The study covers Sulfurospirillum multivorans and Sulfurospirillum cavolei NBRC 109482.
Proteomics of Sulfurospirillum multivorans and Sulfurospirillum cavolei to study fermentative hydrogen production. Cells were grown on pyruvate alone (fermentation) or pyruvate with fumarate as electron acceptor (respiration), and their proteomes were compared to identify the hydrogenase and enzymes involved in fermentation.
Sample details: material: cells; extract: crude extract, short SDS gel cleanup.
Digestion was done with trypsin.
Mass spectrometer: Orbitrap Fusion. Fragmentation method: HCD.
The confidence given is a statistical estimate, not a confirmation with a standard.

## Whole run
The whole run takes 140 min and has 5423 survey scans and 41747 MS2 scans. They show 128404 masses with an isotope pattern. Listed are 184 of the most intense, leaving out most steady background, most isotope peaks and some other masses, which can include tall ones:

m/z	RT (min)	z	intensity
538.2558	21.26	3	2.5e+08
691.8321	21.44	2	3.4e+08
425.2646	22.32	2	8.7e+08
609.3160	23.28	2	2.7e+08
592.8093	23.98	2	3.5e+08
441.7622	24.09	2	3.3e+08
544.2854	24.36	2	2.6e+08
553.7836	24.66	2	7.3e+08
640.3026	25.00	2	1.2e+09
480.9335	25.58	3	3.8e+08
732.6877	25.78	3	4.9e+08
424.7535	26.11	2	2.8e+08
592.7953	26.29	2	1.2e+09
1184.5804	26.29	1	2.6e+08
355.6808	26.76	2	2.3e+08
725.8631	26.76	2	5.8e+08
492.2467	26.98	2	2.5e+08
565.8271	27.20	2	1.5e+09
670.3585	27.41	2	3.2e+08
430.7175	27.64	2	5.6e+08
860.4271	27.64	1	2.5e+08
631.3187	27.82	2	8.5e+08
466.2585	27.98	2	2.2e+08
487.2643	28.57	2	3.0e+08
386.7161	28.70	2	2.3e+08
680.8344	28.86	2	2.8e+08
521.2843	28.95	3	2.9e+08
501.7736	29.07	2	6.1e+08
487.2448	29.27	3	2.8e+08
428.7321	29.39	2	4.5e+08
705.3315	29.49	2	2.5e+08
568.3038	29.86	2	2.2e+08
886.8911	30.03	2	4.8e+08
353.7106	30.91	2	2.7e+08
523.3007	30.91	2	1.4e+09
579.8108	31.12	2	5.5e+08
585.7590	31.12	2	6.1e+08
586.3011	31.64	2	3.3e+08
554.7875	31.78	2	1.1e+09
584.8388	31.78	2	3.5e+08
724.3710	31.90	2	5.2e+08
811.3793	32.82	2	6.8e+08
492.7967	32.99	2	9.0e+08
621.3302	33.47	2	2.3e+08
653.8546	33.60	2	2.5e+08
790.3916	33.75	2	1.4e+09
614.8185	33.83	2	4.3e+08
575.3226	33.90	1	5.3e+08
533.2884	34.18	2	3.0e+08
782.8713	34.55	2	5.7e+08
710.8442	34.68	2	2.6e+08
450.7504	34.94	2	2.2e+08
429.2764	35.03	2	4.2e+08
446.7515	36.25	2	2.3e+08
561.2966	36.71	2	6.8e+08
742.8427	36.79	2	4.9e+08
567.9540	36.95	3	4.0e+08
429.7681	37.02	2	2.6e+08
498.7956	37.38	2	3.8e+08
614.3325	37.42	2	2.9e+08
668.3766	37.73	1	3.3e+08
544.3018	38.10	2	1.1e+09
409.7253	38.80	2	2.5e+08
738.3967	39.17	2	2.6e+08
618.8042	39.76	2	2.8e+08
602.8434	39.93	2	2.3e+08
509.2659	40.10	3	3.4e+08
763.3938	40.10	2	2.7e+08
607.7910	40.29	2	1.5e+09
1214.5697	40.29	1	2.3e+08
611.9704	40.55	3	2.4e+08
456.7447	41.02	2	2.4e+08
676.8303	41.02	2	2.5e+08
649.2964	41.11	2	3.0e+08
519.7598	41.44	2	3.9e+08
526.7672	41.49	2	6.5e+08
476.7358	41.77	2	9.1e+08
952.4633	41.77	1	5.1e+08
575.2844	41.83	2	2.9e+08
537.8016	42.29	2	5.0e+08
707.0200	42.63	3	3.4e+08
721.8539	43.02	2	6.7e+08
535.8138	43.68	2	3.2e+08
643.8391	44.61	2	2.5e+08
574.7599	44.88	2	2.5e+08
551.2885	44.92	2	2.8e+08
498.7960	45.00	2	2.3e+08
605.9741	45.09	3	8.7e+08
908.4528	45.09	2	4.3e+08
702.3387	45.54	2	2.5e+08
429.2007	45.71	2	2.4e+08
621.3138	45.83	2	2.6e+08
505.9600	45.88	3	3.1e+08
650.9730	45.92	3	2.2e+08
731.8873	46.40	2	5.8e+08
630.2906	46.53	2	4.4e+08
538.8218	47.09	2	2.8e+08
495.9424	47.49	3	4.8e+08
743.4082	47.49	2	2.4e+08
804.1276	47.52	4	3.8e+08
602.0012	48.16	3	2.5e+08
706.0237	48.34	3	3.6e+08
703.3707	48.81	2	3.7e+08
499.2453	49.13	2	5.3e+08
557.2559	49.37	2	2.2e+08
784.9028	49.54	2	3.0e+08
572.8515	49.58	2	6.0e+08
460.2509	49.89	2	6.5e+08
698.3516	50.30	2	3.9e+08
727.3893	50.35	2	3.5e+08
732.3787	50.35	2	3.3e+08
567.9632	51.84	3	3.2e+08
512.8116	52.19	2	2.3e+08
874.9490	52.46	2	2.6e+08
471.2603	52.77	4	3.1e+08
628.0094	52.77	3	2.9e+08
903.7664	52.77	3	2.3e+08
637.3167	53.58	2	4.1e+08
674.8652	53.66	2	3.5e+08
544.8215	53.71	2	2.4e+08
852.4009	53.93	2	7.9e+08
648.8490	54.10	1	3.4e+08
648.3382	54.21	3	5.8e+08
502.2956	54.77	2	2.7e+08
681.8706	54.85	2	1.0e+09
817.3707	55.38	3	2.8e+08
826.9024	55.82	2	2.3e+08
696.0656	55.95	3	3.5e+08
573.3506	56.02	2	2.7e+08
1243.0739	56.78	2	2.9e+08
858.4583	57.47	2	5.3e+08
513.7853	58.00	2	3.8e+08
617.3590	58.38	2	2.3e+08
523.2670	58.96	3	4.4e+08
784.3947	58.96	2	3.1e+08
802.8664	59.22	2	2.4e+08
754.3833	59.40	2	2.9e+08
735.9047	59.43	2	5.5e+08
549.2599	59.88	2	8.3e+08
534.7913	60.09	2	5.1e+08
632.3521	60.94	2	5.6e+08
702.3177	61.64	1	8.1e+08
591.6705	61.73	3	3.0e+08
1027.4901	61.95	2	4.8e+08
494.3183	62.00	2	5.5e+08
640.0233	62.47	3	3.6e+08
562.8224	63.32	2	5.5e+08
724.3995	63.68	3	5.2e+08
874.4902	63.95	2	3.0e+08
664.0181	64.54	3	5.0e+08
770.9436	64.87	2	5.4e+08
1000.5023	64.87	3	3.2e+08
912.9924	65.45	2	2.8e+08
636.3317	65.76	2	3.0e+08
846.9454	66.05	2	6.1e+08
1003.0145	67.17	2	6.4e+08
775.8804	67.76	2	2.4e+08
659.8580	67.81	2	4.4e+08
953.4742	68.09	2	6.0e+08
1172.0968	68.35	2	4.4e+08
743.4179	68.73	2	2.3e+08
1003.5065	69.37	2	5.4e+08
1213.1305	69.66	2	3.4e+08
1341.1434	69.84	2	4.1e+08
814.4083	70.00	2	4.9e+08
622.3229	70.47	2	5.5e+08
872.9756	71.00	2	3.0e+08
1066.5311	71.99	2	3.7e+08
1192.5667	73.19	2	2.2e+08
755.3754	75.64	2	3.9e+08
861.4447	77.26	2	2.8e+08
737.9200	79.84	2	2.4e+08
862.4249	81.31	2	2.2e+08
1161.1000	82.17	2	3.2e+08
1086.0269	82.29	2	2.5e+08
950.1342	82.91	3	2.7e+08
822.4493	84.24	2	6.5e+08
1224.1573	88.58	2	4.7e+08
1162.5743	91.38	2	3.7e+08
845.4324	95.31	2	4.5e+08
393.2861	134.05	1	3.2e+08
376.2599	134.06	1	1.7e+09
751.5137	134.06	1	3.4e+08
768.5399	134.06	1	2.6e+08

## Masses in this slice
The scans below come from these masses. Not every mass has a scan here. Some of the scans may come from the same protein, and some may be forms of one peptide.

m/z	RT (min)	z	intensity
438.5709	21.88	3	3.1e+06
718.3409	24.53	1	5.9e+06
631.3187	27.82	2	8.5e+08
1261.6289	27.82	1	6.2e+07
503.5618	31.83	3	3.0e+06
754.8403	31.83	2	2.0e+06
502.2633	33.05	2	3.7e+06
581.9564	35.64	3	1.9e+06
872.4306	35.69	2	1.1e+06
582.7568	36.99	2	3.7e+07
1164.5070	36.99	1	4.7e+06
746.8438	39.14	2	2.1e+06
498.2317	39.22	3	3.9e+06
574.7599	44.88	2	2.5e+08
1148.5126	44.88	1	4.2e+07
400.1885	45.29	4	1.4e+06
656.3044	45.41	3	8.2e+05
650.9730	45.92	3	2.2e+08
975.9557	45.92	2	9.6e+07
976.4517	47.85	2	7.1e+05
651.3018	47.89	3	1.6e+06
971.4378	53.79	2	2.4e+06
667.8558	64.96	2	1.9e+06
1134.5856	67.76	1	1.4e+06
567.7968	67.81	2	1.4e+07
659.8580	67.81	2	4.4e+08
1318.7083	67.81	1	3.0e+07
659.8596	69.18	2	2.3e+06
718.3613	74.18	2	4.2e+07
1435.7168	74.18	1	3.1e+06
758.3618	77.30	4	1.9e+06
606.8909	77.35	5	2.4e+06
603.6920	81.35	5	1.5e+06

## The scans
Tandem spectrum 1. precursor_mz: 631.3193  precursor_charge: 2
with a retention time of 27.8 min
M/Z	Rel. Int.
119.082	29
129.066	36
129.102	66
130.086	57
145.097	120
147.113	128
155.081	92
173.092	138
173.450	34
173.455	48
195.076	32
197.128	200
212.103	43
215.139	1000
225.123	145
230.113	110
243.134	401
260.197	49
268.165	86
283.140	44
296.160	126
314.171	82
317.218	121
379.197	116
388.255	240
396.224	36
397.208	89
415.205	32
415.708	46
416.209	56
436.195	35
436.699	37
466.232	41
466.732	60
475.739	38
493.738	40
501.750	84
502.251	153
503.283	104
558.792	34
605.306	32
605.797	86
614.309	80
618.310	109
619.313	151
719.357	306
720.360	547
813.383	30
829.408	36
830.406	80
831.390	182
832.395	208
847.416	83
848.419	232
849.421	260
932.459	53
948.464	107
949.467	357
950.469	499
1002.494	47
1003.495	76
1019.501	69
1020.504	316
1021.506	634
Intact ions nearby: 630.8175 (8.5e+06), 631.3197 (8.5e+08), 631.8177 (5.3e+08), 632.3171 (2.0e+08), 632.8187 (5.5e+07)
Peak labels: 129.102 y1-H2O, 130.086 y1-NH3, 147.113 y1, 215.139 a2, 225.123 b2-H2O, 243.134 b2, 260.197 y2, 296.160 b3-H2O, 314.171 b3, 317.218 y3, 388.255 y4, 397.208 b4-H2O, 415.205 y8-H2O²⁺, 503.283 y5, 618.310 y6, 719.357 y7, 829.408 y8-H2O, 847.416 y8, 948.464 y9, 1019.501 y10
Putative IDs: {"ELATQTDDAGLK": "very high"}

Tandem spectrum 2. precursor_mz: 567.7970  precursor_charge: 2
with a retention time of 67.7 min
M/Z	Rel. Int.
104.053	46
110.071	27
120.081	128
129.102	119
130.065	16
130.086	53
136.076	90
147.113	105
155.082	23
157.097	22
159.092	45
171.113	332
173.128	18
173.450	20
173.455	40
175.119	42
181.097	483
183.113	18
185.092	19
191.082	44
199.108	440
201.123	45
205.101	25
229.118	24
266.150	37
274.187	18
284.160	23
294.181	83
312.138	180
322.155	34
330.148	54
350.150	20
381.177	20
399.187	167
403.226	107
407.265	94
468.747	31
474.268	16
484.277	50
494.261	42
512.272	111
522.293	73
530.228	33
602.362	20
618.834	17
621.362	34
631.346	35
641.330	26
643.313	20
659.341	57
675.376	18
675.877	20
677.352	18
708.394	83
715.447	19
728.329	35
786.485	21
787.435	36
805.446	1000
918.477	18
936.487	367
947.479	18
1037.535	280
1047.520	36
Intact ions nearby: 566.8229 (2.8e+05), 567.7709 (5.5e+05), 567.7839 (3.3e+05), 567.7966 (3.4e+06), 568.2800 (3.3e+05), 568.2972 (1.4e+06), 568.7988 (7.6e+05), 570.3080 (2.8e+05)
Peak labels: 104.053 imm. M, 120.081 imm. F, 129.102 y1-H2O, 130.086 y1-NH3, 147.113 y1, 157.097 PS-CO internal, 171.113 a2, 181.097 b2-H2O, 185.092 PS internal, 199.108 b2, 201.123 DL-CO internal, 229.118 DL internal, 266.150 PSV-H2O internal, 284.160 PSV internal, 294.181 y2, 312.138 b3-H2O, 330.148 b3, 399.187 PSVD internal, 403.226 y7²⁺, 407.265 y3, 468.747 y8²⁺, 512.272 PSVDL internal, 522.293 y4, 621.362 y5, 659.341 PSVDLF internal, 708.394 y6, 728.329 b7, 787.435 y7-H2O, 805.446 y7, 918.477 y8-H2O, 936.487 y8, 1037.535 y9
Putative IDs: {"PTMPSVDLFK": "very high"}

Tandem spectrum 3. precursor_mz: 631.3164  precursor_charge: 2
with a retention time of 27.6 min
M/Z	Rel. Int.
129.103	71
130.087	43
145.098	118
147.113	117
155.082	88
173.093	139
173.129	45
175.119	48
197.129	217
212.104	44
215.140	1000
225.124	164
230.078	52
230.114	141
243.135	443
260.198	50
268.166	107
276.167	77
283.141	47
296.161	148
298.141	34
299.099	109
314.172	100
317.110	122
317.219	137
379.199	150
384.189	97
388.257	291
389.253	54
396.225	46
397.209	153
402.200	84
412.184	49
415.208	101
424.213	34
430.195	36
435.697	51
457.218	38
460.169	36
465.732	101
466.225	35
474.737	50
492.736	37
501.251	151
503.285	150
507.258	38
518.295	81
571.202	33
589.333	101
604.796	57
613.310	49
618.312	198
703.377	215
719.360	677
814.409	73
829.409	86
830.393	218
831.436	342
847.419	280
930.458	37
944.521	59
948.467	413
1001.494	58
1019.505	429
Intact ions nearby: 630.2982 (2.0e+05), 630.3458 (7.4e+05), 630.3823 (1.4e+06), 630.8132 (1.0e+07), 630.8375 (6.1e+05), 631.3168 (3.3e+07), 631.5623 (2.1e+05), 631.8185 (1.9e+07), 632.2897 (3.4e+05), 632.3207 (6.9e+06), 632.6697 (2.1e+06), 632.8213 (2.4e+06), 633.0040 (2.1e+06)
Same precursor as scan 1 and at about the same time. The peaks in common include scan 1's y3, y4, y5, y6, y7, y8, y9 and y10.
Peak labels: 129.103 y1-H2O, 130.087 y1-NH3, 145.098 AT-CO internal, 147.113 y1, 155.082 AT-H2O internal, 173.093 AT internal, 212.104 TQ-H2O internal, 215.140 a2, 225.124 b2-H2O, 230.114 TQ internal, 243.135 b2, 260.198 y2, 296.161 b3-H2O, 314.172 b3, 317.219 y3, 388.257 y4, 397.209 b4-H2O, 402.200 ATQT internal, 415.208 y8-H2O²⁺, 424.213 y8²⁺, 460.169 QTDD internal, 465.732 y9-H2O²⁺, 466.225 y9-NH3²⁺, 474.737 y9²⁺, 501.251 y10-H2O²⁺, 503.285 y5, 618.312 y6, 719.360 y7, 829.409 y8-H2O, 830.393 y8-NH3, 847.419 y8, 930.458 y9-H2O, 948.467 y9, 1001.494 y10-H2O, 1019.505 y10
Putative IDs: {"ELATQTDDAGLK": "very high"}

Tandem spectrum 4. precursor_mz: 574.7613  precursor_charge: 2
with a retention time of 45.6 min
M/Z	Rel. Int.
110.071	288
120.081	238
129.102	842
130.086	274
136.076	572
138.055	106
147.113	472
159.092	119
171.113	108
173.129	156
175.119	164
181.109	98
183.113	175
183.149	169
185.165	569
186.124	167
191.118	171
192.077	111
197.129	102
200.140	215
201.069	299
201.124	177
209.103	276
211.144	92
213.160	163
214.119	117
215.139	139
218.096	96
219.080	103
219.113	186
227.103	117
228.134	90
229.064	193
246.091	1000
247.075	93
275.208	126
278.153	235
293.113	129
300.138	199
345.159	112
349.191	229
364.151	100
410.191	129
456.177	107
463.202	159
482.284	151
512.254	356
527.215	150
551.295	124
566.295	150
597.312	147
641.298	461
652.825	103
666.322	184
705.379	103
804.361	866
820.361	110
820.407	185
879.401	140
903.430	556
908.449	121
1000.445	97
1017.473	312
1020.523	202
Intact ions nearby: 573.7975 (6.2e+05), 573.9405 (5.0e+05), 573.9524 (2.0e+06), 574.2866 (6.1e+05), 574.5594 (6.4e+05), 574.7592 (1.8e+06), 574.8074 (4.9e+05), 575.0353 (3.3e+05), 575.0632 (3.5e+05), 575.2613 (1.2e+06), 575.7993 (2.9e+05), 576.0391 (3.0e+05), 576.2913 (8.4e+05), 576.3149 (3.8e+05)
Peak labels: 129.102 y1-H2O, 130.086 y1-NH3, 136.076 imm. Y, 147.113 y1, 186.124 NV-CO internal, 214.119 NV internal, 218.096 a2, 229.064 b2-NH3, 246.091 b2, 278.153 y2, 293.113 YE internal, 345.159 b3, 349.191 y3, 364.151 EYA internal, 456.177 YEY internal, 512.254 y4, 527.215 YEYA internal, 641.298 y5, 804.361 y6, 903.430 y7, 1000.445 y8-NH3, 1017.473 y8
Putative IDs: {"MNVYEYAMK": "very high"}

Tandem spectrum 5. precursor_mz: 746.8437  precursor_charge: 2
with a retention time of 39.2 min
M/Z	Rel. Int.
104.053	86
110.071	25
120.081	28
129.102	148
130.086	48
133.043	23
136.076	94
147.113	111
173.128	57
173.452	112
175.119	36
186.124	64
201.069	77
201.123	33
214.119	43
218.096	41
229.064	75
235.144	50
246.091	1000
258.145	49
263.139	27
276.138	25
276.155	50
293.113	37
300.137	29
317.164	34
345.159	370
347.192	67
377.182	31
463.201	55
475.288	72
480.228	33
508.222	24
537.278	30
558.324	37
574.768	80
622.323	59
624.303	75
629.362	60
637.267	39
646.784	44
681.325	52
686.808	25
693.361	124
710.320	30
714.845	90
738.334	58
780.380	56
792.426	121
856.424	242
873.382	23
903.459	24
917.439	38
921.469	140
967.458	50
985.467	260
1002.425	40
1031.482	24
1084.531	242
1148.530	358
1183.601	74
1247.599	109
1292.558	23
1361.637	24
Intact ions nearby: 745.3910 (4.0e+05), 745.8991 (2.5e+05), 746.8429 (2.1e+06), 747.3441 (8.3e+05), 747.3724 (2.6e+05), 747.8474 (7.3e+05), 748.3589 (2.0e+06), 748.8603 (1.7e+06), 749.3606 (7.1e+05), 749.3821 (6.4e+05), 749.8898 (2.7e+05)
Compared with scan 4, the neutral mass is about 344.16 Da heavier. The peaks in common include that scan's b2, b3 and y1. Moved by the same mass: scan 4's y2 to 622.323 (y5 here), y3 to 693.361 (y6 here), y4 to 856.424 (y7 here), y5 to 985.467 (y8 here), y6 to 1148.530 (y9 here).
Peak labels: 104.053 imm. M, 129.102 y1-H2O, 130.086 y1-NH3, 136.076 imm. Y, 147.113 y1, 186.124 NV-CO internal, 214.119 NV internal, 218.096 a2, 229.064 b2-NH3, 235.144 VY-CO internal, 246.091 b2, 258.145 y2-H2O, 263.139 VY internal, 276.138 M[Oxidation]K internal, 276.155 y2, 293.113 YE internal, 317.164 a3, 345.159 b3, 347.192 y3, 377.182 NVY internal, 475.288 y4, 480.228 a4, 508.222 b4, 558.324 y5-CH4SO, 574.768 y9²⁺, 622.323 y5, 624.303 y10²⁺, 629.362 y6-CH4SO, 637.267 b5, 681.325 y11²⁺, 693.361 y6, 714.845 precursor-CH4SO²⁺, 738.334 precursor-NH3²⁺, 792.426 y7-CH4SO, 856.424 y7, 921.469 y8-CH4SO, 967.458 y8-H2O, 985.467 y8, 1084.531 y9-CH4SO, 1148.530 y9, 1183.601 y10-CH4SO, 1247.599 y10, 1361.637 y11
Putative IDs: {"MNVYEYAM[Oxidation]KAEK": "very high"}

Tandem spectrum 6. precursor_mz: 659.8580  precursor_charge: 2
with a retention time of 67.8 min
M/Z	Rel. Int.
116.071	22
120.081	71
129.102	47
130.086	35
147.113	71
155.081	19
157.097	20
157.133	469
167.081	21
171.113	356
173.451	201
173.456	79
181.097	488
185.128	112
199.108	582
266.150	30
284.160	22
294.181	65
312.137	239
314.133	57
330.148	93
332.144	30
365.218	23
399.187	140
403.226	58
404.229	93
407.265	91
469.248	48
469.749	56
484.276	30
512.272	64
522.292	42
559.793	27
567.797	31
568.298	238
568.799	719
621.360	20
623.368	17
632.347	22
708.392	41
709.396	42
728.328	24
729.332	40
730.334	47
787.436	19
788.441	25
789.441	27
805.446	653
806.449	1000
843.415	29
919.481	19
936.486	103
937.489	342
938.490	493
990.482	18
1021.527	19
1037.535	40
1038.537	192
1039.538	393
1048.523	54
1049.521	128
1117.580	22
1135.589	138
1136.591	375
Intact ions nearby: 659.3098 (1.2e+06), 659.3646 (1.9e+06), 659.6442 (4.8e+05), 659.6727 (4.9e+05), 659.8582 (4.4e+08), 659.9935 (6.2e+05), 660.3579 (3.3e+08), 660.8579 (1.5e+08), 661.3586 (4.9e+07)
Compared with scan 2, this peptide measures about 184.12 Da heavier. The two peak together, so the shorter may have broken off the longer in the ion source. Shared peaks include that scan's y3, y4, y5, y6, y7, y7²⁺, y8 and y9.
Peak labels: 120.081 imm. F, 129.102 y1-H2O, 130.086 y1-NH3, 147.113 y1, 157.133 a2, 185.128 b2, 266.150 PSV-H2O internal, 284.160 PSV internal, 294.181 y2, 312.137 PTM-H2O internal, 330.148 PTM internal, 365.218 b4-H2O, 399.187 PSVD internal, 403.226 y7²⁺, 407.265 y3, 512.272 PSVDL internal, 522.292 y4, 567.797 y10²⁺, 621.360 y5, 708.392 y6, 787.436 y7-H2O, 805.446 y7, 936.486 y8, 1037.535 y9
Putative IDs: {"AIPTMPSVDLFK": "very high"}

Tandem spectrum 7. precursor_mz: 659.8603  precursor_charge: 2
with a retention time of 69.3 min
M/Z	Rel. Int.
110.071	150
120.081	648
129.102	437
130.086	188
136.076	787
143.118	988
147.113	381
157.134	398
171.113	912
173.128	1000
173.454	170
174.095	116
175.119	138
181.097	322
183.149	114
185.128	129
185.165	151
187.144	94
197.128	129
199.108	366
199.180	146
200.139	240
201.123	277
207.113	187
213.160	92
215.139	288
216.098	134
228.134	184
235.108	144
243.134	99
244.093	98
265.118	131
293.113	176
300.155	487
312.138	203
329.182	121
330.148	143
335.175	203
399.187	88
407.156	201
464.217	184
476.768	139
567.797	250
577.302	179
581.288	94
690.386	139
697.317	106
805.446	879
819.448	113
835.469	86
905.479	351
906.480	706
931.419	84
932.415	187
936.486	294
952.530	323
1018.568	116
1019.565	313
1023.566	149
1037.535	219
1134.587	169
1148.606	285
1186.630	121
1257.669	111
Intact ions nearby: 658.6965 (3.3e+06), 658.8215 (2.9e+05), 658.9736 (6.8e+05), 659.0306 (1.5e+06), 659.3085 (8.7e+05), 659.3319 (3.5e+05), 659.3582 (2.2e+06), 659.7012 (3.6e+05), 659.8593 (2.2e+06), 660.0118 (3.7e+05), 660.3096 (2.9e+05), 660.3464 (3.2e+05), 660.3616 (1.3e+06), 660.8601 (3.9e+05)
The same precursor as scan 6. The peaks in common include that scan's b2, y1, y7, y8, y9 and y10²⁺.
Peak labels: 120.081 imm. F, 129.102 y1-H2O, 130.086 y1-NH3, 147.113 y1, 157.134 a2, 185.128 b2, 312.138 PTM-H2O internal, 330.148 PTM internal, 399.187 PSVD internal, 567.797 y10²⁺, 690.386 y6-H2O, 805.446 y7, 936.486 y8, 1037.535 y9, 1134.587 y10
Putative IDs: {"AIPTMPSVDLFK": "high"}
Apparently also in the isolation window: GIEISQIIEGMK [z=2] - 171.113 b2, 300.155 b3, 335.175 y3, 464.217 y4, 577.302 y5, 905.479 y8, 1018.568 y9

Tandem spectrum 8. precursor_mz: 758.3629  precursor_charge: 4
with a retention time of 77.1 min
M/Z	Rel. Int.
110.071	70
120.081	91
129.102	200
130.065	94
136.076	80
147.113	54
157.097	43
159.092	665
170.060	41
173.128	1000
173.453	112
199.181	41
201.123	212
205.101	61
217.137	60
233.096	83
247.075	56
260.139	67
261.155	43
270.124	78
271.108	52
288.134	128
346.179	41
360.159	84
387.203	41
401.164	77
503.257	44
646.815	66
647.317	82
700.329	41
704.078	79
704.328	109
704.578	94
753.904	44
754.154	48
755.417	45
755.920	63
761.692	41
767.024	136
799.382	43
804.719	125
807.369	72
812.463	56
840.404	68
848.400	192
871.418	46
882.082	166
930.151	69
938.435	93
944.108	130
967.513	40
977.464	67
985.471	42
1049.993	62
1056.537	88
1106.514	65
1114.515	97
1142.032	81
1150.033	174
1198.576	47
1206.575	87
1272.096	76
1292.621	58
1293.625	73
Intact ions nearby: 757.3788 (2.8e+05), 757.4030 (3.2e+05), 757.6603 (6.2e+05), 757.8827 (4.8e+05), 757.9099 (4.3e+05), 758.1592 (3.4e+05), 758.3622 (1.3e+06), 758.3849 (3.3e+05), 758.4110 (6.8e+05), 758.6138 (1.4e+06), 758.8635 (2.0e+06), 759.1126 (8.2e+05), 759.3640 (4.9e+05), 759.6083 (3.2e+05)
Peak labels: 110.071 imm. H, 120.081 imm. F, 129.102 y1-H2O, 136.076 imm. Y, 147.113 y1, 159.092 imm. W, 173.128 a2, 201.123 b2, 205.101 TM-CO internal, 233.096 TM internal, 260.139 WT-CO internal, 261.155 y2, 270.124 WT-H2O internal, 288.134 WT internal, 346.179 TML internal, 387.203 b3, 503.257 y4, 700.329 y16³⁺, 767.024 y18³⁺, 804.719 y19³⁺, 807.369 y12²⁺, 848.400 y20³⁺, 871.418 y13²⁺, 882.082 y21³⁺, 944.108 y22³⁺, 985.471 y15²⁺, 1049.993 y16²⁺, 1114.515 y17²⁺, 1150.033 y18²⁺, 1206.575 y19²⁺, 1272.096 y20²⁺
Putative IDs: {"SIWTMLAEEEVKHYHIFEHM[Oxidation]NQNK": "very high"}

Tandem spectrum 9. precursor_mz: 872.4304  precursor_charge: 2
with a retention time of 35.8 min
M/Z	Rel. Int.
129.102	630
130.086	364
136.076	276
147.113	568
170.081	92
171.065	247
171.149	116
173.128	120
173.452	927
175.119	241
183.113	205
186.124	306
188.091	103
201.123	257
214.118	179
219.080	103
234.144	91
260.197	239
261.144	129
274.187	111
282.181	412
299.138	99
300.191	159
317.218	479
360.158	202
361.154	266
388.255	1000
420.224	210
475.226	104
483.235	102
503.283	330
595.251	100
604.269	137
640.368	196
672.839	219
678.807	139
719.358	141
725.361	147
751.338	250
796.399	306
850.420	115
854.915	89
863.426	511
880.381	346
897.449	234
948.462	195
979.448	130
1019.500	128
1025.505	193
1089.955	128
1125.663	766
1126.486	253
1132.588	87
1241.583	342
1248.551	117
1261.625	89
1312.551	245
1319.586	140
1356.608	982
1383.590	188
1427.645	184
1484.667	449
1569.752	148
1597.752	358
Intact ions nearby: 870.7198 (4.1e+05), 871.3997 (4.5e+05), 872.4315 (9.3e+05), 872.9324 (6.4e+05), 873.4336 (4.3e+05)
Relative to scan 1, this peptide measures about 482.22 Da heavier. Recurring here: scan 1's y1, y2, y3, y4, y5, y7, y9 and y10. Shifted by that mass: scan 1's b2 to 725.361 (b5 here), b3 to 796.399 (b6 here).
Peak labels: 129.102 y1-H2O, 130.086 y1-NH3, 136.076 imm. Y, 147.113 y1, 260.197 y2, 299.138 a2, 300.191 y3-NH3, 317.218 y3, 388.255 y4, 483.235 b3, 503.283 y5, 595.251 b4-NH3, 678.807 b11²⁺, 719.358 y7, 725.361 b5, 796.399 b6, 863.426 precursor-H2O²⁺, 897.449 b7, 948.462 y9, 1019.500 y10, 1025.505 b8, 1132.588 y11, 1241.583 b10, 1261.625 y12, 1356.608 b11, 1427.645 b12, 1484.667 b13, 1569.752 a14, 1597.752 b14
Putative IDs: {"YYRELATQTDDAGLK": "very high"}
Apparently also in the isolation window: NVM[Oxidation]AGEM[Oxidation]VEFENGER [z=2] - 175.119 y1, 214.118 b2, 361.154 b3, 475.226 y4, 604.269 y5, 751.338 y6, 880.381 y7, 979.448 y8, 1126.486 y9, 1312.551 y11, 1383.590 y12

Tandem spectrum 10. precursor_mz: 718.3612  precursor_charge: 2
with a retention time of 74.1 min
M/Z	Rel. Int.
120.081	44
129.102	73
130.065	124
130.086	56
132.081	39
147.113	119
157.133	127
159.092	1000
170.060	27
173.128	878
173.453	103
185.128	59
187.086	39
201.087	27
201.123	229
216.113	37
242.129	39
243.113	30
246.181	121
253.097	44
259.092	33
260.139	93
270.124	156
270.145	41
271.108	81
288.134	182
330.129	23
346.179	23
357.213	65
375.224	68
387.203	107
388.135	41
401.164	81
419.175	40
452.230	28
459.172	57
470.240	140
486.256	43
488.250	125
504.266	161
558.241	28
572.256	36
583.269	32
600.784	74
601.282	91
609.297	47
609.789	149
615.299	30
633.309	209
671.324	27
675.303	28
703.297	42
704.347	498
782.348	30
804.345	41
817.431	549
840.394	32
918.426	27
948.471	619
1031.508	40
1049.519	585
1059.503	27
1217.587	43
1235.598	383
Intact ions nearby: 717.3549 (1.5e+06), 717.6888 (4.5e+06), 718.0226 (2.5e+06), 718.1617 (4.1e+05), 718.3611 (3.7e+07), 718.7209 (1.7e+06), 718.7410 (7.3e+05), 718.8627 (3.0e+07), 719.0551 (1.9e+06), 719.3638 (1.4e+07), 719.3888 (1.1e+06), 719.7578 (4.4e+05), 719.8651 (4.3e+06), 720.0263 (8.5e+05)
Relative to scan 8, this peptide measures about 1594.71 Da lighter. Shared peaks include scan 8's b2, b3 and y1.
Peak labels: 129.102 y1-H2O, 130.086 y1-NH3, 147.113 y1, 157.133 LA-CO internal, 159.092 imm. W, 173.128 a2, 185.128 LA internal, 201.087 AE internal, 201.123 b2, 246.181 y2, 259.092 EE internal, 260.139 WT-CO internal, 270.124 WT-H2O internal, 288.134 WT internal, 330.129 AEE internal, 346.179 TML internal, 357.213 y3-H2O, 375.224 y3, 387.203 b3, 388.135 EEE internal, 401.164 WTM-H2O internal, 419.175 WTM internal, 459.172 AEEE internal, 470.240 b4-H2O, 486.256 y4-H2O, 488.250 b4, 504.266 y4, 601.282 b5-H2O, 609.297 y10-H2O²⁺, 609.789 y10-NH3²⁺, 615.299 y5-H2O, 633.309 y5, 704.347 y6, 817.431 y7, 948.471 y8, 1031.508 y9-H2O, 1049.519 y9, 1217.587 y10-H2O, 1235.598 y10
Putative IDs: {"SIWTMLAEEEVK": "very high"}

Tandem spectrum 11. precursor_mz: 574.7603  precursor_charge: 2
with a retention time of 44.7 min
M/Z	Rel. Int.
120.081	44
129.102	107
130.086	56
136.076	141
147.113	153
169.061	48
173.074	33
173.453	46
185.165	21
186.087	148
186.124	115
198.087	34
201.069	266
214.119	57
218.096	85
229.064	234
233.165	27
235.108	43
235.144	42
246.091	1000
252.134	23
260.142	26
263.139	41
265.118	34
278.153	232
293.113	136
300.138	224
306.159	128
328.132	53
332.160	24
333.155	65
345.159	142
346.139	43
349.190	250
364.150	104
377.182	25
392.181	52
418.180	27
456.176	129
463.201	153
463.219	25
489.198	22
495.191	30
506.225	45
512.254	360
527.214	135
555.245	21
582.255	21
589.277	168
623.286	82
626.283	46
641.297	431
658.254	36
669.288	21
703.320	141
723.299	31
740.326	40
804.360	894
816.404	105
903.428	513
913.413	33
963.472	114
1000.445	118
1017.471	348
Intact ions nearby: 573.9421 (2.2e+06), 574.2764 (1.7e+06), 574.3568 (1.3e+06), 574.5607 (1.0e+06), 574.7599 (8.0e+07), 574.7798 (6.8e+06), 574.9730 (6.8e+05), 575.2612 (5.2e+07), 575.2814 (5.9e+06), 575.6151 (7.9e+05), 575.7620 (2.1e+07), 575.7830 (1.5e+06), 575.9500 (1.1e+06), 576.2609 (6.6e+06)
Same precursor as scan 4. The peaks in common include that scan's y1, y2, y3, y4, y5, y6, y7 and y8.
Peak labels: 129.102 y1-H2O, 130.086 y1-NH3, 136.076 imm. Y, 147.113 y1, 186.124 NV-CO internal, 214.119 NV internal, 218.096 a2, 229.064 b2-NH3, 235.108 YA internal, 235.144 VY-CO internal, 246.091 b2, 260.142 y2-H2O, 263.139 VY internal, 265.118 YE-CO internal, 278.153 y2, 293.113 YE internal, 328.132 b3-NH3, 332.160 y3-NH3, 345.159 b3, 346.139 EYA-H2O internal, 349.190 y3, 364.150 EYA internal, 377.182 NVY internal, 392.181 VYE internal, 456.176 YEY internal, 495.191 EYAM internal, 506.225 NVYE internal, 512.254 y4, 527.214 YEYA internal, 555.245 VYEY internal, 623.286 y5-H2O, 641.297 y5, 804.360 y6, 903.428 y7, 1000.445 y8-NH3, 1017.471 y8
Putative IDs: {"MNVYEYAMK": "very high"}
Apparently also in the isolation window: GQFLNPADMR [z=2] - 186.087 b2, 306.159 y2, 333.155 b3, 589.277 y5, 703.320 y6, 816.404 y7, 963.472 y8

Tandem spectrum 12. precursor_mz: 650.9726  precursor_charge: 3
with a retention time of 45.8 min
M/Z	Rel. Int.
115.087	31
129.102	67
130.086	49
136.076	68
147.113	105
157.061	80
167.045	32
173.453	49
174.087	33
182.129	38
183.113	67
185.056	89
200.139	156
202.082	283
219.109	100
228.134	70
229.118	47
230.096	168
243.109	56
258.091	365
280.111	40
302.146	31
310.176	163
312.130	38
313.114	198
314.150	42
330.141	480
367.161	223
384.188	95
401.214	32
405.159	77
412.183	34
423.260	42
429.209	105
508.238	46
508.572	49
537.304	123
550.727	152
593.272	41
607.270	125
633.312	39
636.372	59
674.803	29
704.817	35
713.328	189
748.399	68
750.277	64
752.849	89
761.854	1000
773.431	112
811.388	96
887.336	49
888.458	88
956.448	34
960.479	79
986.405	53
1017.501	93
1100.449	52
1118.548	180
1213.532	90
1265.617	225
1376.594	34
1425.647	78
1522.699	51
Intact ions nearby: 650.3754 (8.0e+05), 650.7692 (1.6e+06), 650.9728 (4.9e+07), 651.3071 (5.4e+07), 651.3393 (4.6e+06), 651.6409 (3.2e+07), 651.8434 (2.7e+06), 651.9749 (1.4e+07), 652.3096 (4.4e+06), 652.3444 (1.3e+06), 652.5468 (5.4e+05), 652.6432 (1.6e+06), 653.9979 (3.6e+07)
Peak labels: 129.102 y1-H2O, 130.086 y1-NH3, 136.076 imm. Y, 147.113 y1, 174.087 a2, 185.056 b2-NH3, 200.139 QV-CO internal, 202.082 b2, 228.134 QV internal, 230.096 PC[Carbamidomethyl]-CO internal, 243.109 NQ internal, 258.091 PC[Carbamidomethyl] internal, 302.146 a3, 310.176 y2, 312.130 b3-H2O, 313.114 b3-NH3, 330.141 b3, 401.214 a4, 405.159 PC[Carbamidomethyl]F internal, 412.183 b4-NH3, 423.260 y3, 429.209 b4, 537.304 y4, 633.312 y10²⁺, 636.372 y5, 704.817 y11-NH3²⁺, 713.328 y11²⁺, 750.277 PC[Carbamidomethyl]FTED internal, 752.849 y12-H2O²⁺, 761.854 y12²⁺, 773.431 y6, 811.388 y13²⁺, 888.458 y7, 1017.501 y8, 1118.548 y9, 1265.617 y10, 1425.647 y11, 1522.699 y12
Putative IDs: {"SNQVPC[Carbamidomethyl]FTEDHVNLYK": "very high"}

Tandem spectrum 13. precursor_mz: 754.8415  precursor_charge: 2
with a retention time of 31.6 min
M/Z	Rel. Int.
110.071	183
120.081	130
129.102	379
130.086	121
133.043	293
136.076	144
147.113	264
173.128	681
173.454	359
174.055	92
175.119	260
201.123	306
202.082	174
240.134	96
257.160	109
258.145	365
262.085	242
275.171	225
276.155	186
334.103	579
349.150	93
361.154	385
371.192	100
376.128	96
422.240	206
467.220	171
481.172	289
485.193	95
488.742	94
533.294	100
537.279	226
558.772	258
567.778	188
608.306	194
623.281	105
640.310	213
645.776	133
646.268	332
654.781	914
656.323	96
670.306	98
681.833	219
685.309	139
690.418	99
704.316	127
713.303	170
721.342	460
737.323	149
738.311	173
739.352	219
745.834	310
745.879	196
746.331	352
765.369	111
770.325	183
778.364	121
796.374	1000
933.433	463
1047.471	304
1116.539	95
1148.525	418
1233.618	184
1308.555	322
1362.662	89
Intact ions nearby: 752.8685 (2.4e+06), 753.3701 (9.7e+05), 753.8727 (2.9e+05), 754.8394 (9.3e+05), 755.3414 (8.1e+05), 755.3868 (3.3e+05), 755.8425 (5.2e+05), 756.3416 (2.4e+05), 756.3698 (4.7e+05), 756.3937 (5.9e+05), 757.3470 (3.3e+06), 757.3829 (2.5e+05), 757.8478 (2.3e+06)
Compared with scan 5, this peptide measures about 16.00 Da heavier. Shared peaks include scan 5's y1, y2 and y9. Moved by the same mass: scan 5's b2 to 262.085, b3 to 361.154.
Peak labels: 129.102 y1-H2O, 130.086 y1-NH3, 136.076 imm. Y, 147.113 y1, 258.145 y2-H2O, 262.085 b2, 276.155 y2, 361.154 b3, 745.834 precursor-H2O²⁺, 746.331 precursor-NH3²⁺, 1148.525 y9
Putative IDs: {"M[Oxidation]NVYEYAM[Oxidation]KAEK": "high"}
Apparently also in the isolation window: HRVHSVMEASVEK [z=2] - 533.294 y5, 1116.539 y10, 1233.618 b11, 1362.662 b12

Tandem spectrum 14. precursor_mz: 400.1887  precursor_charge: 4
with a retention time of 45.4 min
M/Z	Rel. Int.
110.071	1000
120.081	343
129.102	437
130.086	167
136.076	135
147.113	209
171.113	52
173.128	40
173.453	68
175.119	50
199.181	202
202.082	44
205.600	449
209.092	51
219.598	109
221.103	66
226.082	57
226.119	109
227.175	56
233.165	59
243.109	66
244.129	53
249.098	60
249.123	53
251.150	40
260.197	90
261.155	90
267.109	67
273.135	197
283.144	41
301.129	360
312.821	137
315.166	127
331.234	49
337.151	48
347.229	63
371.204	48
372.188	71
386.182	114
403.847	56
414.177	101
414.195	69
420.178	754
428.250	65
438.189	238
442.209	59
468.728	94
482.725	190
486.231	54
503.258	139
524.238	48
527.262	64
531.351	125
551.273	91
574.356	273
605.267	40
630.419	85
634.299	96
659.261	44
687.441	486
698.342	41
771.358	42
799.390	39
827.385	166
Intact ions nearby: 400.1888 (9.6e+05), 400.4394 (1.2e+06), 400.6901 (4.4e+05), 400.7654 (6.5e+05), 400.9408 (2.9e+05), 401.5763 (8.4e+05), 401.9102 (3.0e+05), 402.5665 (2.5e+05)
Relative to scan 8, the neutral mass is about 1432.70 Da lighter. Recurring here: that scan's y1, y2 and y4.
Peak labels: 110.071 imm. H, 120.081 imm. F, 129.102 y1-H2O, 130.086 y1-NH3, 136.076 imm. Y, 147.113 y1, 219.598 b3²⁺, 243.109 NQ internal, 244.129 y2-NH3, 249.098 EH-H2O internal, 251.150 HI internal, 261.155 y2, 267.109 EH internal, 273.135 a2, 301.129 b2, 371.204 y3-H2O, 372.188 y3-NH3, 386.182 y6²⁺, 403.847 b9³⁺, 414.177 FEH internal, 414.195 b6²⁺, 420.178 b3-H2O, 438.189 b3, 482.725 b7²⁺, 486.231 y4-NH3, 503.258 y4, 524.238 y8²⁺, 527.262 HIFE internal, 551.273 b4, 605.267 b9²⁺, 634.299 y5, 698.342 b5, 771.358 y6, 799.390 a6, 827.385 b6
Putative IDs: {"HYHIFEHMNQNK": "very high"}

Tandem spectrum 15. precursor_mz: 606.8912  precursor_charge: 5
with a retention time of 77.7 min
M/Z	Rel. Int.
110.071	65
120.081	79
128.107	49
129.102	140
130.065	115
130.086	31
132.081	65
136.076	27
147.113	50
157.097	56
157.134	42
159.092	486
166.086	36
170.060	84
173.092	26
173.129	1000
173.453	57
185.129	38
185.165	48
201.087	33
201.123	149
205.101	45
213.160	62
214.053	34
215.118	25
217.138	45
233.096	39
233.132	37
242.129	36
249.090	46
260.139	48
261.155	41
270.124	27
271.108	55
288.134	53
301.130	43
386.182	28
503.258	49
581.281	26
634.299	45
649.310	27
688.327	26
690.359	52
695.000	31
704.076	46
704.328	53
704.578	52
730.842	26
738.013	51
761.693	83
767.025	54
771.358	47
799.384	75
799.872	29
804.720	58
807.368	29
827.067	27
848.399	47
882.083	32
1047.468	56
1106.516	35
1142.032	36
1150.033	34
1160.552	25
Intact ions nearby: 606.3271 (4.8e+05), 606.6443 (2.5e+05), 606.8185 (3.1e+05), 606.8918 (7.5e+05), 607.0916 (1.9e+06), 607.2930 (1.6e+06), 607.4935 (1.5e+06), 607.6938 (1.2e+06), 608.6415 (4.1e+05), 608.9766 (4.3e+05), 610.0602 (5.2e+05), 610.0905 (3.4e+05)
Same neutral mass as scan 8, at another charge. A modification may sit on another residue here, which would move the fragments between the two sites. The peaks in common include that scan's b2, y1, y2, y4, y20³⁺ and y21³⁺.
Peak labels: 110.071 imm. H, 120.081 imm. F, 129.102 y1-H2O, 130.086 y1-NH3, 136.076 imm. Y, 147.113 y1, 157.134 LA-CO internal, 159.092 imm. W, 173.092 AE-CO internal, 173.129 a2, 185.129 LA internal, 201.087 AE internal, 201.123 b2, 249.090 TM[Oxidation] internal, 260.139 WT-CO internal, 261.155 y2, 270.124 WT-H2O internal, 288.134 WT internal, 301.130 HY internal, 386.182 y6²⁺, 503.258 y4, 634.299 y5, 649.310 y10²⁺, 695.000 y16³⁺, 730.842 y11²⁺, 738.013 y17³⁺, 761.693 y18³⁺, 771.358 y6, 848.399 y20³⁺, 882.083 y21³⁺, 1047.468 y8, 1106.516 y17²⁺, 1142.032 y18²⁺, 1160.552 y9
Putative IDs: {"SIWTM[Oxidation]LAEEEVKHYHIFEHMNQNK": "very high"}

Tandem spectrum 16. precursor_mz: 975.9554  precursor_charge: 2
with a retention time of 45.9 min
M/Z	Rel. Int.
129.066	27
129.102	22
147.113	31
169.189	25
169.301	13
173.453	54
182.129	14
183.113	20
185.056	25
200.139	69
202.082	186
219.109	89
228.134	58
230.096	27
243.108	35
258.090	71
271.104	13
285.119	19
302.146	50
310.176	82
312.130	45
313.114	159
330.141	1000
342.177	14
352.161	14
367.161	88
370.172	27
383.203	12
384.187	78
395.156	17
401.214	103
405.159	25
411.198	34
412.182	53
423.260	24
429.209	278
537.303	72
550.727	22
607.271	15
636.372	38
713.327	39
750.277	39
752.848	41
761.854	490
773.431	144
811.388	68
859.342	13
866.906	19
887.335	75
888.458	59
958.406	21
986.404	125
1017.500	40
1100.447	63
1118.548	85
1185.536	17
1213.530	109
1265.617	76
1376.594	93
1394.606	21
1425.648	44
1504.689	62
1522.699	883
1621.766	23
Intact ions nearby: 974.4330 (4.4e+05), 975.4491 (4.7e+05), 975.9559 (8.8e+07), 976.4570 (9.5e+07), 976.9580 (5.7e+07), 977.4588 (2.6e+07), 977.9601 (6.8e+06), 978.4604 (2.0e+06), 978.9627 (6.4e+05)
The same neutral mass as scan 12, at another charge and at about the same time. Shared peaks include that scan's y8, y9, y10, y11, y11²⁺, y12, y12²⁺ and y13²⁺.
Peak labels: 129.102 y1-H2O, 147.113 y1, 185.056 b2-NH3, 200.139 QV-CO internal, 202.082 b2, 228.134 QV internal, 230.096 PC[Carbamidomethyl]-CO internal, 243.108 NQ internal, 258.090 PC[Carbamidomethyl] internal, 302.146 a3, 310.176 y2, 312.130 b3-H2O, 313.114 b3-NH3, 330.141 b3, 342.177 NQV internal, 352.161 DHV internal, 401.214 a4, 405.159 PC[Carbamidomethyl]F internal, 411.198 b4-H2O, 412.182 b4-NH3, 423.260 y3, 429.209 b4, 537.303 y4, 636.372 y5, 713.327 y11²⁺, 750.277 PC[Carbamidomethyl]FTED internal, 752.848 y12-H2O²⁺, 761.854 y12²⁺, 773.431 y6, 811.388 y13²⁺, 866.906 y14-NH3²⁺, 888.458 y7, 1017.500 y8, 1118.548 y9, 1265.617 y10, 1425.648 y11, 1504.689 y12-H2O, 1522.699 y12, 1621.766 y13
Putative IDs: {"SNQVPC[Carbamidomethyl]FTEDHVNLYK": "very high"}

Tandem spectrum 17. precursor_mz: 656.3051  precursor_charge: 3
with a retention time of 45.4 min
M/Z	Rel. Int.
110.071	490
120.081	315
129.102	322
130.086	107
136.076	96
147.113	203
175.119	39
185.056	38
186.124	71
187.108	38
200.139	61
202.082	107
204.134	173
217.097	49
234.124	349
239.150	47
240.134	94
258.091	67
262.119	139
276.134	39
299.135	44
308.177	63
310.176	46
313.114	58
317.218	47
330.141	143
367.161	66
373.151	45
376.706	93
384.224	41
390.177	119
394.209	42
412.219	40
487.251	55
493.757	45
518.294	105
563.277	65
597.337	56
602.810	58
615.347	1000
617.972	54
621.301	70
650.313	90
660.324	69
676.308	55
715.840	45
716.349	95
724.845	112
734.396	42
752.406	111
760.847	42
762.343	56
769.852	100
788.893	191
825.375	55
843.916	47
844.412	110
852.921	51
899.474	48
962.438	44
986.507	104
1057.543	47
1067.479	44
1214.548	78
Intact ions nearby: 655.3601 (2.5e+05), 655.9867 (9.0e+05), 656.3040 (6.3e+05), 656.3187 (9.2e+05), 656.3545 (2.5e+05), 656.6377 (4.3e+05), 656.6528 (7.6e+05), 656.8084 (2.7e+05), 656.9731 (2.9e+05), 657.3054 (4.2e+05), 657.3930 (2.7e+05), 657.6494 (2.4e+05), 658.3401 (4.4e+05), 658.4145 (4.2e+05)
Peak labels: 110.071 imm. H, 120.081 imm. F, 129.102 y1-H2O, 130.086 y1-NH3, 136.076 imm. Y, 147.113 y1, 185.056 b2-NH3, 202.082 b2, 310.176 y2, 313.114 b3-NH3, 330.141 b3, 760.847 y12-H2O²⁺, 769.852 y12²⁺
Putative IDs: {"SNQVPC[Carbamidomethyl]FTEDH[Oxidation]VNLYK": "very low"}

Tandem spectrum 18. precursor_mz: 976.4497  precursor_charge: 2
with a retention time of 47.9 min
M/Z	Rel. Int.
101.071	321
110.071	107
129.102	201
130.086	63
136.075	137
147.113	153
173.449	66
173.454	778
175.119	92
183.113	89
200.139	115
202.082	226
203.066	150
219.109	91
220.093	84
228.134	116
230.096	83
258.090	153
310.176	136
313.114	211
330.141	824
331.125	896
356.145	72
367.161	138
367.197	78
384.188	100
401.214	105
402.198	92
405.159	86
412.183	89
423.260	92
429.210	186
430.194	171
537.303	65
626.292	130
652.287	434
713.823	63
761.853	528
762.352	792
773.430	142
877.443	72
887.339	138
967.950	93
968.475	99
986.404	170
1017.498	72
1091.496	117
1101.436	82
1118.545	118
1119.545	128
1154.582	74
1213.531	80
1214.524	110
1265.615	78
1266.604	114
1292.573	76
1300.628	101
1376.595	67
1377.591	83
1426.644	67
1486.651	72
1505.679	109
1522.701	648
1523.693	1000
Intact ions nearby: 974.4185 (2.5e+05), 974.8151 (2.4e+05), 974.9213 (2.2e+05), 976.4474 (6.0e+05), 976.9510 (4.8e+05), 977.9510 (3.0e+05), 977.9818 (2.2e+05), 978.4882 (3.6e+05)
Relative to scan 16, the neutral mass is about 0.99 Da heavier. Recurring here: scan 16's y3, y4, y6, y8, y9, y10, y12 and y12²⁺. Moved by the same mass: scan 16's b2 to 203.066, b3 to 331.125, b4 to 430.194.
Peak labels: 101.071 imm. Q, 110.071 imm. H, 129.102 y1-H2O, 130.086 y1-NH3, 136.075 imm. Y, 147.113 y1, 203.066 b2, 310.176 y2, 313.114 b3-H2O, 331.125 b3, 402.198 a4, 405.159 PC[Carbamidomethyl]F internal, 412.183 b4-H2O, 423.260 y3, 430.194 b4, 537.303 y4, 761.853 y12²⁺, 762.352 y12²⁺ isotope, 773.430 y6, 1017.498 y8, 1118.545 y9, 1119.545 y9 isotope, 1265.615 y10, 1505.679 y12-NH3, 1522.701 y12, 1523.693 y12 isotope
Putative IDs: {"SN[Deamidated]QVPC[Carbamidomethyl]FTEDHVNLYK": "high", "SNQ[Deamidated]VPC[Carbamidomethyl]FTEDHVNLYK": "very low"}

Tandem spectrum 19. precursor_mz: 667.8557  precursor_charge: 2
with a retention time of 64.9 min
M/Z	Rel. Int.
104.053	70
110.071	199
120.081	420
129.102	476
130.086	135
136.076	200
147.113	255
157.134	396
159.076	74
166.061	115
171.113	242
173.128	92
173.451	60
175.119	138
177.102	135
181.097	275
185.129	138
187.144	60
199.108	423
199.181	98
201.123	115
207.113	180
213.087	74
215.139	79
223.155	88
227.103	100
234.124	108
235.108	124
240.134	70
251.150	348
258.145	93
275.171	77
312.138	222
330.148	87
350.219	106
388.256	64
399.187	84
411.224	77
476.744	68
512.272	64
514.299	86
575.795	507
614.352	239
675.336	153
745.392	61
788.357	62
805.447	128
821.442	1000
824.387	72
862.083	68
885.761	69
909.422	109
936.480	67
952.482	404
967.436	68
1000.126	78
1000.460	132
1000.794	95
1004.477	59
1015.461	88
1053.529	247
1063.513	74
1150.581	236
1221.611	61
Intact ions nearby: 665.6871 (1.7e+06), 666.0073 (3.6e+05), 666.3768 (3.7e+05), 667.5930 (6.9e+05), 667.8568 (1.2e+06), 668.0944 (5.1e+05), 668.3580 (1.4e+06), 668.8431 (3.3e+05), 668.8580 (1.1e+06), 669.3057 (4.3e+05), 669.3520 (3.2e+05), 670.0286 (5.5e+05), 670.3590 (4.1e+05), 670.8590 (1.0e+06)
Against scan 7, this peptide measures about 15.99 Da heavier. Shared peaks include scan 7's b2, y1 and y7. Moved by the same mass, divided by the ion's charge: that scan's y8 to 952.482, y9 to 1053.529, y10 to 1150.581, y10²⁺ to 575.795.
Peak labels: 104.053 imm. M, 120.081 imm. F, 129.102 y1-H2O, 130.086 y1-NH3, 147.113 y1, 157.134 a2, 185.129 b2, 399.187 PSVD internal, 476.744 y8²⁺, 512.272 PSVDL internal, 575.795 y10²⁺, 805.447 y7, 952.482 y8, 1053.529 y9, 1150.581 y10
Putative IDs: {"AIPTM[Oxidation]PSVDLFK": "high"}

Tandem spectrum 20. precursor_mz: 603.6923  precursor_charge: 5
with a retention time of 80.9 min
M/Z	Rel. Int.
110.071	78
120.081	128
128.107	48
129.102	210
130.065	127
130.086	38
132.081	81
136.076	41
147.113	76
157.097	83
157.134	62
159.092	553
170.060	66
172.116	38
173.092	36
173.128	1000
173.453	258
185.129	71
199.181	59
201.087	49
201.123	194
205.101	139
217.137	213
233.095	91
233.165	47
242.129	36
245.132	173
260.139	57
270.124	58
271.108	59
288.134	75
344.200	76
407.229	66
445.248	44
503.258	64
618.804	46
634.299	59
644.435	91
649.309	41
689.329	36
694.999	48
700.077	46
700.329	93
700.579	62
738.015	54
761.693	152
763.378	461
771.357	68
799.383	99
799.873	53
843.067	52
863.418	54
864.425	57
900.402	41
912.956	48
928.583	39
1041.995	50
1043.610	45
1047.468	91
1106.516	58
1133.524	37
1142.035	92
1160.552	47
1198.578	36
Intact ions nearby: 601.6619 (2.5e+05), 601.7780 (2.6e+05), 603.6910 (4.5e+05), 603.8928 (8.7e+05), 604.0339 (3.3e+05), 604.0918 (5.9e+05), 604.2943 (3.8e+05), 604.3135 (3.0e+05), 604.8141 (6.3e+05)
Relative to scan 15, the neutral mass is about 15.99 Da lighter. Shared peaks include scan 15's y8, y9, y10²⁺, y16³⁺, y17²⁺, y17³⁺, y18²⁺ and y18³⁺. Shifted by that mass, divided by the ion's charge: scan 15's y20³⁺ to 843.067.
Peak labels: 110.071 imm. H, 120.081 imm. F, 129.102 y1-H2O, 130.086 y1-NH3, 136.076 imm. Y, 147.113 y1, 157.134 LA-CO internal, 159.092 imm. W, 173.092 AE-CO internal, 173.128 a2, 185.129 LA internal, 201.087 AE internal, 201.123 b2, 205.101 TM-CO internal, 217.137 ML-CO internal, 233.095 TM internal, 245.132 ML internal, 260.139 WT-CO internal, 270.124 WT-H2O internal, 288.134 WT internal, 503.258 y4, 634.299 y5, 649.309 y10²⁺, 694.999 y16³⁺, 738.015 y17³⁺, 761.693 y18³⁺, 771.357 y6, 843.067 y20³⁺, 863.418 y13²⁺, 900.402 y7, 912.956 y14²⁺, 1041.995 y16²⁺, 1047.468 y8, 1106.516 y17²⁺, 1133.524 y18-NH3²⁺, 1142.035 y18²⁺, 1160.552 y9, 1198.578 y19²⁺
Putative IDs: {"SIWTMLAEEEVKHYHIFEHMNQNK": "very high"}

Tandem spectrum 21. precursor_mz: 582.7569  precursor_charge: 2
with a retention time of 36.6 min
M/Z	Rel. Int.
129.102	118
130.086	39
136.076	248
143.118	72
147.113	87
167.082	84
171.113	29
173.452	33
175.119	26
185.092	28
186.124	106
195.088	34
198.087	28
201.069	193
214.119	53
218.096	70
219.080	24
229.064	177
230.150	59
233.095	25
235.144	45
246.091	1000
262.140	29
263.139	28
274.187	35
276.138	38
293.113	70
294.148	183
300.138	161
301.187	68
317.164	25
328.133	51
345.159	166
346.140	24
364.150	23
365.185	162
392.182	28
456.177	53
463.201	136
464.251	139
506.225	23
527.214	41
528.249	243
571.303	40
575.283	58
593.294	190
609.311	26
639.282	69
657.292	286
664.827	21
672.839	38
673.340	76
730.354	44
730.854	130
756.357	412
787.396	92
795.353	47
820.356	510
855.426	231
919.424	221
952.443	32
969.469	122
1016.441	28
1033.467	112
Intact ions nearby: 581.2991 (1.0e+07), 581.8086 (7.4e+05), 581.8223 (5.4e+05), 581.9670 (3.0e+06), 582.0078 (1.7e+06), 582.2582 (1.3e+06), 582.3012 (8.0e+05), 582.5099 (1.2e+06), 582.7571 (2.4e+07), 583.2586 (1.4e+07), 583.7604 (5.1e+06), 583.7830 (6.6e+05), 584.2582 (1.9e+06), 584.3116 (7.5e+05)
Against scan 4, this peptide measures about 15.99 Da heavier. Recurring here: that scan's b2, b3 and y1. Moved by the same mass: scan 4's y2 to 294.148, y3 to 365.185, y4 to 528.249, y5 to 657.292, y6 to 820.356.
Peak labels: 129.102 y1-H2O, 130.086 y1-NH3, 136.076 imm. Y, 147.113 y1, 186.124 NV-CO internal, 214.119 NV internal, 218.096 a2, 219.080 AM[Oxidation] internal, 229.064 b2-NH3, 230.150 y2-CH4SO, 235.144 VY-CO internal, 246.091 b2, 263.139 VY internal, 276.138 y2-H2O, 293.113 YE internal, 294.148 y2, 301.187 y3-CH4SO, 317.164 a3, 328.133 b3-NH3, 345.159 b3, 346.140 EYA-H2O internal, 364.150 EYA internal, 365.185 y3, 392.182 VYE internal, 456.177 YEY internal, 464.251 y4-CH4SO, 506.225 NVYE internal, 527.214 YEYA internal, 528.249 y4, 593.294 y5-CH4SO, 639.282 y5-H2O, 657.292 y5, 756.357 y6-CH4SO, 820.356 y6, 855.426 y7-CH4SO, 919.424 y7, 969.469 y8-CH4SO, 1016.441 y8-NH3, 1033.467 y8
Putative IDs: {"MNVYEYAM[Oxidation]K": "very high"}

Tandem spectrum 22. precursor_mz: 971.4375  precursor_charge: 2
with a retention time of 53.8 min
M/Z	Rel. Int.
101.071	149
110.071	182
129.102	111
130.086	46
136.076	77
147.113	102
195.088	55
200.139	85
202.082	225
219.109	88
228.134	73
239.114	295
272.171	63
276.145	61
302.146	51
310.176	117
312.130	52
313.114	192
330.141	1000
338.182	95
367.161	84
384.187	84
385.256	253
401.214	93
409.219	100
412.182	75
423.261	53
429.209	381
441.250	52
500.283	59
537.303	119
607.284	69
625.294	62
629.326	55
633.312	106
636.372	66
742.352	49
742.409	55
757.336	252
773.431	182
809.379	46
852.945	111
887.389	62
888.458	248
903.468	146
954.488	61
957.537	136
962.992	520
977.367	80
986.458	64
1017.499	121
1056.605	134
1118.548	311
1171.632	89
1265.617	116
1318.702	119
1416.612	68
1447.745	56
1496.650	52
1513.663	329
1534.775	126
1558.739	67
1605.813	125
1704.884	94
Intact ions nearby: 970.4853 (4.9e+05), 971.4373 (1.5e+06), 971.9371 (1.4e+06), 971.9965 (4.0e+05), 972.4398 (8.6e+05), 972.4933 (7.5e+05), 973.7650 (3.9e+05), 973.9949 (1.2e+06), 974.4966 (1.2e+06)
Compared with scan 12, the neutral mass is about 9.04 Da lighter. The peaks in common include that scan's y4, y5, y6, y7, y8, y9, y10 and y10²⁺. Shifted by that mass, divided by the ion's charge: scan 12's y11 to 1416.612, y12 to 1513.663, y12²⁺ to 757.336.
Peak labels: 101.071 imm. Q, 110.071 imm. H, 129.102 y1-H2O, 130.086 y1-NH3, 136.076 imm. Y, 147.113 y1, 200.139 QV-CO internal, 202.082 b2, 228.134 QV internal, 302.146 a3, 310.176 y2, 312.130 b3-H2O, 313.114 b3-NH3, 330.141 b3, 401.214 a4, 412.182 b4-NH3, 423.261 y3, 429.209 b4, 537.303 y4, 633.312 y10²⁺, 636.372 y5, 757.336 y12²⁺, 773.431 y6, 888.458 y7, 1017.499 y8, 1118.548 y9, 1265.617 y10, 1416.612 y11, 1496.650 y12-NH3, 1513.663 y12
Putative IDs: {"SNQVPC[Trioxidation]FTEDHVNLYK": "high"}

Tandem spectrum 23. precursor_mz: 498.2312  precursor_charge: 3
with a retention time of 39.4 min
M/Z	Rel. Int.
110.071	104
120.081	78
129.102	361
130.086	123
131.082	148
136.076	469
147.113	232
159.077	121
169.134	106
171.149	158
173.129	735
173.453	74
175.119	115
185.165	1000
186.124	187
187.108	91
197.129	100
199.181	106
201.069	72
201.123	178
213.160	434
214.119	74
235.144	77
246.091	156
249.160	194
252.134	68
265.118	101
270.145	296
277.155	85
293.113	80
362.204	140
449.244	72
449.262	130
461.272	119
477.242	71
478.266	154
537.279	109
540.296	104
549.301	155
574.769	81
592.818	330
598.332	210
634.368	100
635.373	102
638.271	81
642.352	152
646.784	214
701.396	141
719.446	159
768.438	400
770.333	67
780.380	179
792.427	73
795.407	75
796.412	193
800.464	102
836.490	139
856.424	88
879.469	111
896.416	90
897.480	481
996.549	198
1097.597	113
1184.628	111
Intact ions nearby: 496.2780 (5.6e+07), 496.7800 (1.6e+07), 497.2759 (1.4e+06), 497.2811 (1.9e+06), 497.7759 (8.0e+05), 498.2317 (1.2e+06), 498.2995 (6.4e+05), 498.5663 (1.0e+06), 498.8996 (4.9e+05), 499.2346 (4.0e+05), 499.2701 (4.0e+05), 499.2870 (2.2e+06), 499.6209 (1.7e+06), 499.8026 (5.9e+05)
Same neutral mass as scan 5, in a different charge state and at about the same time. Shared peaks include that scan's b2, y1, y7 and y9²⁺.
Peak labels: 129.102 y1-H2O, 130.086 y1-NH3, 136.076 imm. Y, 147.113 y1, 246.091 b2, 574.769 y9²⁺, 792.427 y7-CH4SO, 856.424 y7
Putative IDs: {"MNVYEYAM[Oxidation]KAEK": "moderate", "TVC[Carbamidomethyl]TNHGWGSAFR": "very low"}

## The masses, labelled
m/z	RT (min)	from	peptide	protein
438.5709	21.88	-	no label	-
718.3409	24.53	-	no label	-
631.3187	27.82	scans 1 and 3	ELATQTDDAGLK	Ferritin-like protein (A0AA86DZ25)
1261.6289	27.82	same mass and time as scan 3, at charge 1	ELATQTDDAGLK	Ferritin-like protein (A0AA86DZ25)
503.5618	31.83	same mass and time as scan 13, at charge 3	M[Oxidation]NVYEYAM[Oxidation]KAEK	Ferritin-like protein (A0AA86DZ25)
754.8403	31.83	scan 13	M[Oxidation]NVYEYAM[Oxidation]KAEK	Ferritin-like protein (A0AA86DZ25)
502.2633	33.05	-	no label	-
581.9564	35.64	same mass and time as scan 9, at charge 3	YYRELATQTDDAGLK	Ferritin-like protein (A0AA86DZ25)
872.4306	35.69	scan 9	YYRELATQTDDAGLK	Ferritin-like protein (A0AA86DZ25)
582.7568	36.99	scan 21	MNVYEYAM[Oxidation]K	Ferritin-like protein (A0AA86DZ25)
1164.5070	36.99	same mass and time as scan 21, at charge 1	MNVYEYAM[Oxidation]K	Ferritin-like protein (A0AA86DZ25)
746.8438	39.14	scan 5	MNVYEYAM[Oxidation]KAEK	Ferritin-like protein (A0AA86DZ25)
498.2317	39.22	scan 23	MNVYEYAM[Oxidation]KAEK (uncertain)	Ferritin-like protein (A0AA86DZ25), if the peptide is right
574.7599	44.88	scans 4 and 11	MNVYEYAMK	Ferritin-like protein (A0AA86DZ25)
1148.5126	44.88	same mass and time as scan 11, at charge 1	MNVYEYAMK	Ferritin-like protein (A0AA86DZ25)
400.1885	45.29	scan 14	HYHIFEHMNQNK	Ferritin-like protein (A0AA86DZ25)
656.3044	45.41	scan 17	SNQVPC[Carbamidomethyl]FTEDH[Oxidation]VNLYK (only a guess)	Ferritin-like protein (A0AA86DZ25), if the peptide is right
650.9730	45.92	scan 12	SNQVPC[Carbamidomethyl]FTEDHVNLYK	Ferritin-like protein (A0AA86DZ25)
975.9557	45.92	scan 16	SNQVPC[Carbamidomethyl]FTEDHVNLYK	Ferritin-like protein (A0AA86DZ25)
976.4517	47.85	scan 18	SN[Deamidated]QVPC[Carbamidomethyl]FTEDHVNLYK (site uncertain)	Ferritin-like protein (A0AA86DZ25)
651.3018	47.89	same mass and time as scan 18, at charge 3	SN[Deamidated]QVPC[Carbamidomethyl]FTEDHVNLYK (site uncertain)	Ferritin-like protein (A0AA86DZ25)
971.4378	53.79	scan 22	SNQVPC[Trioxidation]FTEDHVNLYK	Ferritin-like protein (A0AA86DZ25)
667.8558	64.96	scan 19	AIPTM[Oxidation]PSVDLFK	Ferritin-like protein (A0AA86DZ25)
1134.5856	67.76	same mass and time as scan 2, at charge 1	PTMPSVDLFK	Ferritin-like protein (A0AA86DZ25)
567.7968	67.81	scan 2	PTMPSVDLFK	Ferritin-like protein (A0AA86DZ25)
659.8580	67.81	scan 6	AIPTMPSVDLFK	Ferritin-like protein (A0AA86DZ25)
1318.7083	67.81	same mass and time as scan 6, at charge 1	AIPTMPSVDLFK	Ferritin-like protein (A0AA86DZ25)
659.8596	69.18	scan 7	AIPTMPSVDLFK	Ferritin-like protein (A0AA86DZ25)
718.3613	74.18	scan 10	SIWTMLAEEEVK	Ferritin-like protein (A0AA86DZ25)
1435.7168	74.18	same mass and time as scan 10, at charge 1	SIWTMLAEEEVK	Ferritin-like protein (A0AA86DZ25)
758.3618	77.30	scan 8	SIWTMLAEEEVKHYHIFEHM[Oxidation]NQNK	Ferritin-like protein (A0AA86DZ25)
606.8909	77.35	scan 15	SIWTM[Oxidation]LAEEEVKHYHIFEHMNQNK	Ferritin-like protein (A0AA86DZ25)
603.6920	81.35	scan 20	SIWTMLAEEEVKHYHIFEHMNQNK	Ferritin-like protein (A0AA86DZ25)

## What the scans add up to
- Scans 1, 2, 3, 4, 5, 6, 7, 8, 9, 10, 11, 12, 13, 14, 15, 16, 18, 19, 20, 21 and 22: 10 peptides of Ferritin-like protein (SMUL_1029, A0AA86DZ25). These scans cover residues 1-12, 17-67 and 79-94 of its 170 residues. Scans 17 and 23 may belong here too.